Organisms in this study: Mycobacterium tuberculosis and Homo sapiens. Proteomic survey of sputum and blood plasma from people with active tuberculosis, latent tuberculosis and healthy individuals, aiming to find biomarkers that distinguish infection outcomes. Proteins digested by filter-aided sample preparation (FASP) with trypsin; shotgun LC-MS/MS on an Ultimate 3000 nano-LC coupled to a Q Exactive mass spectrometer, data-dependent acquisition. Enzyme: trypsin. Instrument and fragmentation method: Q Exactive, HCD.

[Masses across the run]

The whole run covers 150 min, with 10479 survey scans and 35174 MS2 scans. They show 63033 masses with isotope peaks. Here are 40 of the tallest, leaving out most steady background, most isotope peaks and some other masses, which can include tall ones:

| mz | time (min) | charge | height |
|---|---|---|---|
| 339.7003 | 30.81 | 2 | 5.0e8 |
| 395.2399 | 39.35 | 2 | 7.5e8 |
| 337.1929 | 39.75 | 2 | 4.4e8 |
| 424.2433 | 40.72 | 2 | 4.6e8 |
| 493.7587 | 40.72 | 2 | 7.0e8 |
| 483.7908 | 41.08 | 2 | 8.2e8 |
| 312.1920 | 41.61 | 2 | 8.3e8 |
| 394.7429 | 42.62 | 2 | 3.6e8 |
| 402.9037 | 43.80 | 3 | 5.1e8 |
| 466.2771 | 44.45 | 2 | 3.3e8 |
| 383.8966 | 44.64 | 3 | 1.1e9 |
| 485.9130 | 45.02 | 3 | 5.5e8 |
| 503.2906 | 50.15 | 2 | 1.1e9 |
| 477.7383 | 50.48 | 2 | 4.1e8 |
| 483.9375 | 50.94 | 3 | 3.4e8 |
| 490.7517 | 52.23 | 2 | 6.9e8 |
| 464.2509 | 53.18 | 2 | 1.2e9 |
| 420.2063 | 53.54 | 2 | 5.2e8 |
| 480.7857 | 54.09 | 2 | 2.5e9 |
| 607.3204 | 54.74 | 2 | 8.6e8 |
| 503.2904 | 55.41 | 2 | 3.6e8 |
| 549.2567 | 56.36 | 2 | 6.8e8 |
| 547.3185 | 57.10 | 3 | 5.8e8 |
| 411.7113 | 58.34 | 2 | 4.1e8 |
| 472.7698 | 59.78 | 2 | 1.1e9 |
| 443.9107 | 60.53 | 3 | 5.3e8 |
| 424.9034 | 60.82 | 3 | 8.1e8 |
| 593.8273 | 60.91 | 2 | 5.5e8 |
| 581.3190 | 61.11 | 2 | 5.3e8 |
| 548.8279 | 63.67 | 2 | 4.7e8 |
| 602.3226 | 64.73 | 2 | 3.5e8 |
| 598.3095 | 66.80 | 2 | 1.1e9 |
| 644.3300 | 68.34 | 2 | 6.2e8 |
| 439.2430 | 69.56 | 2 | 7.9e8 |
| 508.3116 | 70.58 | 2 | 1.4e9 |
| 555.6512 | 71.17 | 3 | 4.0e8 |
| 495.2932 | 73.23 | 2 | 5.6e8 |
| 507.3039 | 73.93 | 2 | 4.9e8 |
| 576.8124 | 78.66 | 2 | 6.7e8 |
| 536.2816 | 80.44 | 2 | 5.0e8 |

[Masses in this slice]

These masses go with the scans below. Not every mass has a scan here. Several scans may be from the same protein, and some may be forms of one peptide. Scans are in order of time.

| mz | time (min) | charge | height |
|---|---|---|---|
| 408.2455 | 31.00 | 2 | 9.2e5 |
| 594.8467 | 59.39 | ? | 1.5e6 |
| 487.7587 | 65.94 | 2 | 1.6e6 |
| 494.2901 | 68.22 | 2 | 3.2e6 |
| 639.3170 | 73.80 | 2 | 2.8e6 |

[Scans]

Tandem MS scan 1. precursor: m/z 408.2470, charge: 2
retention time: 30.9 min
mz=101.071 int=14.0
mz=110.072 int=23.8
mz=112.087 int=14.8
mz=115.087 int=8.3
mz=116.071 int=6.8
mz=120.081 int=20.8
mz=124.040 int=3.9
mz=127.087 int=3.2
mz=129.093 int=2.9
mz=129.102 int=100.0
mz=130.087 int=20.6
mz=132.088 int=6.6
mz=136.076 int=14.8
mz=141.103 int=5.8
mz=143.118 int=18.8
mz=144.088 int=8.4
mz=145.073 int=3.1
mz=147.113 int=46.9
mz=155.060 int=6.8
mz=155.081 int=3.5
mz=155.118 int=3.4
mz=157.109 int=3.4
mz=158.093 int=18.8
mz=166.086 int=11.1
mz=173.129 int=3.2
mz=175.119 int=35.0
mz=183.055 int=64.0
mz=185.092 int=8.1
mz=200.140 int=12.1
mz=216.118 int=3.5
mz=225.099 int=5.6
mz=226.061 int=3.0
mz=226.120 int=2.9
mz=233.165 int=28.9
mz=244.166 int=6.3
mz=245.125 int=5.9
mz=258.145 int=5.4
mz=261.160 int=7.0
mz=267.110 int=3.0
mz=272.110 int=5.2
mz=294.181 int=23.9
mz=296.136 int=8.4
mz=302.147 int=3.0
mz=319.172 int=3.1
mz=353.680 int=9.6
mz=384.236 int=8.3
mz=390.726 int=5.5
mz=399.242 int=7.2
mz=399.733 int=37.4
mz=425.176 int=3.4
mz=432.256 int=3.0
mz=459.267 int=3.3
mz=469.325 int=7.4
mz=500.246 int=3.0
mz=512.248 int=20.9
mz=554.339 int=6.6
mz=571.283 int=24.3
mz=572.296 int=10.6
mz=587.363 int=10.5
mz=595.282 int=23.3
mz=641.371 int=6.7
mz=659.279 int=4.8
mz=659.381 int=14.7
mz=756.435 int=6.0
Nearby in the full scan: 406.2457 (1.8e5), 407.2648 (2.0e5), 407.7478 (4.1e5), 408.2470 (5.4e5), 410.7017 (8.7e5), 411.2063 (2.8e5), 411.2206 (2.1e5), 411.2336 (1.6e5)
Fragment ions: y1 +R at 175.119, y3 +GS at 319.172, y4 +L at 432.256, y7 +GAV at 659.381, b4 at 384.236, b6 +LG at 554.339, b7 +S at 641.371, y1-H2O at 157.109, y1-NH3 at 158.093, y2-NH3 at 245.125, y3-NH3 at 302.147, precursor-H2O^2 at 399.242, precursor-NH3^2 at 399.733, Imm-R-NH3 at 112.087
Ranked matches:
1. RGAVLGSR (99%)
Protein: Sulfhydryl oxidase 1 (QSOX1, O00391)

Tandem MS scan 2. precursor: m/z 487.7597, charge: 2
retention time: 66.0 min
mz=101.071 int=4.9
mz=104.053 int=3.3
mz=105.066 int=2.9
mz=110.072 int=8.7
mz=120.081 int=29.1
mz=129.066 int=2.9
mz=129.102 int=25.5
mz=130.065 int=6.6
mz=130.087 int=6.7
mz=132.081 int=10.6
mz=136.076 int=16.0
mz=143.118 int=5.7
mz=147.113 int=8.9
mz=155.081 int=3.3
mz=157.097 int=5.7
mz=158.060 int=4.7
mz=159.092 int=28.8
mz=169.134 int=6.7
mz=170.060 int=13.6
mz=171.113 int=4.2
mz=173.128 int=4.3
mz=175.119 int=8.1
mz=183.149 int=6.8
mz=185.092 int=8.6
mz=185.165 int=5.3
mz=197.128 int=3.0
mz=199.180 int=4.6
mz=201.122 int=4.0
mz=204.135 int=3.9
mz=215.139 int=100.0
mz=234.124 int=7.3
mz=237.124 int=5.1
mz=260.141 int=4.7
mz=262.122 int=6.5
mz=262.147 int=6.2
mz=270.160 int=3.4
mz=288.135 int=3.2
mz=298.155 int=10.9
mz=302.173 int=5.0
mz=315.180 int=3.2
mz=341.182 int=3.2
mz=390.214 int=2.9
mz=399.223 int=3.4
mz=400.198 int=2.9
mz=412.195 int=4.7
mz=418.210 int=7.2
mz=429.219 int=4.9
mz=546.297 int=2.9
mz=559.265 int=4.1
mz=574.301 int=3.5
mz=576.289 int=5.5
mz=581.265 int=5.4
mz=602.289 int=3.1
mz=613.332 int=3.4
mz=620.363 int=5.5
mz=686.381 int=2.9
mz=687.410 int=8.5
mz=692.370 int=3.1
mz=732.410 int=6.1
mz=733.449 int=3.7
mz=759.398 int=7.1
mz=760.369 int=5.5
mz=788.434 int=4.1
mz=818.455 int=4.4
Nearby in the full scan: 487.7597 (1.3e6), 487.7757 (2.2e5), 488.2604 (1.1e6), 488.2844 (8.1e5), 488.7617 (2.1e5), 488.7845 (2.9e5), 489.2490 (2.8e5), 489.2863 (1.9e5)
Fragment ions: y2 +PV at 215.139, y3 +S at 302.173, y4 +P at 399.223, y5 +F at 546.297, y7 +KN at 788.434, b2 +WK at 315.180, b3 +N at 429.219, b4 +F at 576.289, b6 +PS at 760.369, y2-H2O at 197.128, b2-NH3 at 298.155, b3-NH3 at 412.195, b4-NH3 at 559.265, internal PS-CO at 157.097, internal PS at 185.092, internal KNF at 390.214, Imm-F at 120.081, Imm-W at 159.092
Ranked matches:
1. WKNFPSPV (99%)
Protein: Hemopexin (HPX, P02790)

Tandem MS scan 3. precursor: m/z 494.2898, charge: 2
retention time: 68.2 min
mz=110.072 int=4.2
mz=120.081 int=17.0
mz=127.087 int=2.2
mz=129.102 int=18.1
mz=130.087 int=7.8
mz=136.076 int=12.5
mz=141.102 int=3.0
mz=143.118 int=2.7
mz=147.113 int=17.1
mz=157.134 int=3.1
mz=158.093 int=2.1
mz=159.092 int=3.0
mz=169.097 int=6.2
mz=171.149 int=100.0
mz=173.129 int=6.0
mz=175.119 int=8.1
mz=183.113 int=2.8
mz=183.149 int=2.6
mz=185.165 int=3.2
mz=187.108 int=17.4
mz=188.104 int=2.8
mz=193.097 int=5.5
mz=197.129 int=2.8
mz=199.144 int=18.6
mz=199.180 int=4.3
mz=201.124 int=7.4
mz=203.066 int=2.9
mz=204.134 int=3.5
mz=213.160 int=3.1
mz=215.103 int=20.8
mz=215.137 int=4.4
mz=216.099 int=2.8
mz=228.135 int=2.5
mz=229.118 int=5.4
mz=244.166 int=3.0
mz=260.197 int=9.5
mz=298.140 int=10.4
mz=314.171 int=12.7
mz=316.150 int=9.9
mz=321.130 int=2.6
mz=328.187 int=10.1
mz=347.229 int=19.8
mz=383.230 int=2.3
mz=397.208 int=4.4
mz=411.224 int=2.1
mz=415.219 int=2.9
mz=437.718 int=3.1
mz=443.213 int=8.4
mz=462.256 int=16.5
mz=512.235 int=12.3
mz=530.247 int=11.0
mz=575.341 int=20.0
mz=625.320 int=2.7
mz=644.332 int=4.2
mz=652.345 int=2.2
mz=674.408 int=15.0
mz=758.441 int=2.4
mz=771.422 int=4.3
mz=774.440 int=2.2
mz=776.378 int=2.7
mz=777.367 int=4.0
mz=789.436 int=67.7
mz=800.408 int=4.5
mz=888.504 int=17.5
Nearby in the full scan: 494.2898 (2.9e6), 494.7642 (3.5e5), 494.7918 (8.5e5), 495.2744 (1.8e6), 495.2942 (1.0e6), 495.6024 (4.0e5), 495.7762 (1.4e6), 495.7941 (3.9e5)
Fragment ions: y1 +K at 147.113, y2 +I at 260.197, y3 +S at 347.229, y4 +D at 462.256, y5 +L at 575.341, y6 +V at 674.408, y7 +D at 789.436, y8 +V at 888.504, b2 +VV at 199.144, b3 +D at 314.171, y1-H2O at 129.102, y1-NH3 at 130.087, y7-H2O at 771.422, a2 at 171.149, internal SI-CO at 173.129, internal SI-H2O at 183.113, internal VL-CO at 185.165, internal VD-CO at 187.108, internal SI at 201.124, internal DS at 203.066, internal VL at 213.160, internal VD at 215.103, internal LD at 229.118, internal LDS-H2O at 298.140, internal LDS at 316.150, internal DVL at 328.187, internal VLDS at 415.219, internal DVLD at 443.213
Ranked matches:
1. VVDVLDSIK (99%)
Protein: Carbonic anhydrase 2 (CA2, P00918)

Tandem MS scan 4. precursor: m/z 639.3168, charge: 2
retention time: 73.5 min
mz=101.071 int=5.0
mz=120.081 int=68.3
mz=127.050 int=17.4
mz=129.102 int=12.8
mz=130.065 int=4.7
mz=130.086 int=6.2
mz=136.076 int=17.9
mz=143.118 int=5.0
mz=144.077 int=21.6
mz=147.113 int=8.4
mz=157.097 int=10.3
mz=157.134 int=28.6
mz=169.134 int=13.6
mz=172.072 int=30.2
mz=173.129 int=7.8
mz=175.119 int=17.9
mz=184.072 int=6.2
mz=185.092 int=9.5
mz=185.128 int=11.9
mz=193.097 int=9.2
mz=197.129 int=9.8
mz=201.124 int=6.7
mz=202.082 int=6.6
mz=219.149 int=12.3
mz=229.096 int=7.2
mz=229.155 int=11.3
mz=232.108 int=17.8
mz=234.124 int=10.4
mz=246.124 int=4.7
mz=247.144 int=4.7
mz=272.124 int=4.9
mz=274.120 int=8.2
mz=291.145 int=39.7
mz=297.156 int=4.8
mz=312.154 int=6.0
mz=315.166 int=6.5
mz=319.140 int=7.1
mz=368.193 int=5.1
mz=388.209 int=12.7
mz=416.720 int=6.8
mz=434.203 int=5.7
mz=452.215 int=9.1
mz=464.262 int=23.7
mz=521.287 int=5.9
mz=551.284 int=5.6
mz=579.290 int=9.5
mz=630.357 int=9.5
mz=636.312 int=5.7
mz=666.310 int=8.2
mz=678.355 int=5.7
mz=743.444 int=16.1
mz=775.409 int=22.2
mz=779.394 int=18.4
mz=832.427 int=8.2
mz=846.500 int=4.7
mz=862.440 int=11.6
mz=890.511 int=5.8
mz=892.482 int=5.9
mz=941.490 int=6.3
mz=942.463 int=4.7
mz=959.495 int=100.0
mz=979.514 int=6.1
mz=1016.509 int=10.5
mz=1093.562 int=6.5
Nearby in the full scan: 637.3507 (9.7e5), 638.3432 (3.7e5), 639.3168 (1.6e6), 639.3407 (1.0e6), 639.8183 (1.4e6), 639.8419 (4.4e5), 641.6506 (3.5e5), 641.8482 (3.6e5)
Fragment ions: none made
Ranked matches: not identified

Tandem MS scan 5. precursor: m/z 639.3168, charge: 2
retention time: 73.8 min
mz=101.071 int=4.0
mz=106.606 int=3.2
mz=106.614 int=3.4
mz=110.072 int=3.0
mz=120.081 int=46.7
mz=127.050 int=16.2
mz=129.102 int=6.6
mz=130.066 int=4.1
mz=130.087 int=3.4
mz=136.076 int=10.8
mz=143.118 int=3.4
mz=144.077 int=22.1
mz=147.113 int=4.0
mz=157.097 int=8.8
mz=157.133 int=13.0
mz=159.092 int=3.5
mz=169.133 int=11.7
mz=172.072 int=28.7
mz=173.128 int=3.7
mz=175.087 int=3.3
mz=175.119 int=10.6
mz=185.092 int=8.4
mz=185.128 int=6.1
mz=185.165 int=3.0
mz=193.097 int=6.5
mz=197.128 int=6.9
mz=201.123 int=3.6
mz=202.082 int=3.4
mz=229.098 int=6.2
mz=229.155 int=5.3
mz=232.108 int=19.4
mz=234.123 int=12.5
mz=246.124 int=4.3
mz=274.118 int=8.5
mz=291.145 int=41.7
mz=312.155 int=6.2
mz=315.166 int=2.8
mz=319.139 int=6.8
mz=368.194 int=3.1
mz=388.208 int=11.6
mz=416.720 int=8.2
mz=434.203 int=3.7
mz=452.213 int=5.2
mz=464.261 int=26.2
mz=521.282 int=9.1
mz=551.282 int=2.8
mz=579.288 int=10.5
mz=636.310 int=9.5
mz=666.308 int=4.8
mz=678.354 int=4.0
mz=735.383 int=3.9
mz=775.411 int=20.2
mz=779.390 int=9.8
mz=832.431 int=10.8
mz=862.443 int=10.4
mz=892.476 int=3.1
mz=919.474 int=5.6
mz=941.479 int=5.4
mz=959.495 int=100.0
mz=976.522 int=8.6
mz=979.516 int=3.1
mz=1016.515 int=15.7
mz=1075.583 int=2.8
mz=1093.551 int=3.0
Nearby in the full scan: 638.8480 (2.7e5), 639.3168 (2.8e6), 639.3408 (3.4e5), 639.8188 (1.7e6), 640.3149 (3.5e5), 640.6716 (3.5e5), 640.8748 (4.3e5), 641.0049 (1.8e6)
Fragment ions: y1 +R at 175.119, y4 +AAF at 464.261, y5 +D at 579.288, y6 +V at 678.354, y7 +P at 775.411, y7^2 at 388.208, y8 +S at 862.443, y9 +P at 959.495, b1 +[Carbamidomethyl]-N at 172.072, b2 +F at 319.139, y9-H2O at 941.479, a1 at 144.077, a2 at 291.145, internal PS-CO at 157.097, internal PV-CO at 169.133, internal PS at 185.092, internal PV at 197.128, internal PVD at 312.155, Imm-F at 120.081
Ranked matches:
1. [Carbamidomethyl]-NFPSPVDAAFR (75%)
Protein: Hemopexin (HPX, P02790), if the peptide is right

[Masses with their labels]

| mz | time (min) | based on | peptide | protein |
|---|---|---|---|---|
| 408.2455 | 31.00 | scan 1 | RGAVLGSR | QSOX1 |
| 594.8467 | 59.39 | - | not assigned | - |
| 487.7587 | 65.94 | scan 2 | WKNFPSPV | HPX |
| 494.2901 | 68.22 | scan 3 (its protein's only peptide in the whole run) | VVDVLDSIK | CA2 (rests on one peptide) |
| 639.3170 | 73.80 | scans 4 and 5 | [Carbamidomethyl]-NFPSPVDAAFR (uncertain) | HPX, if the peptide is right |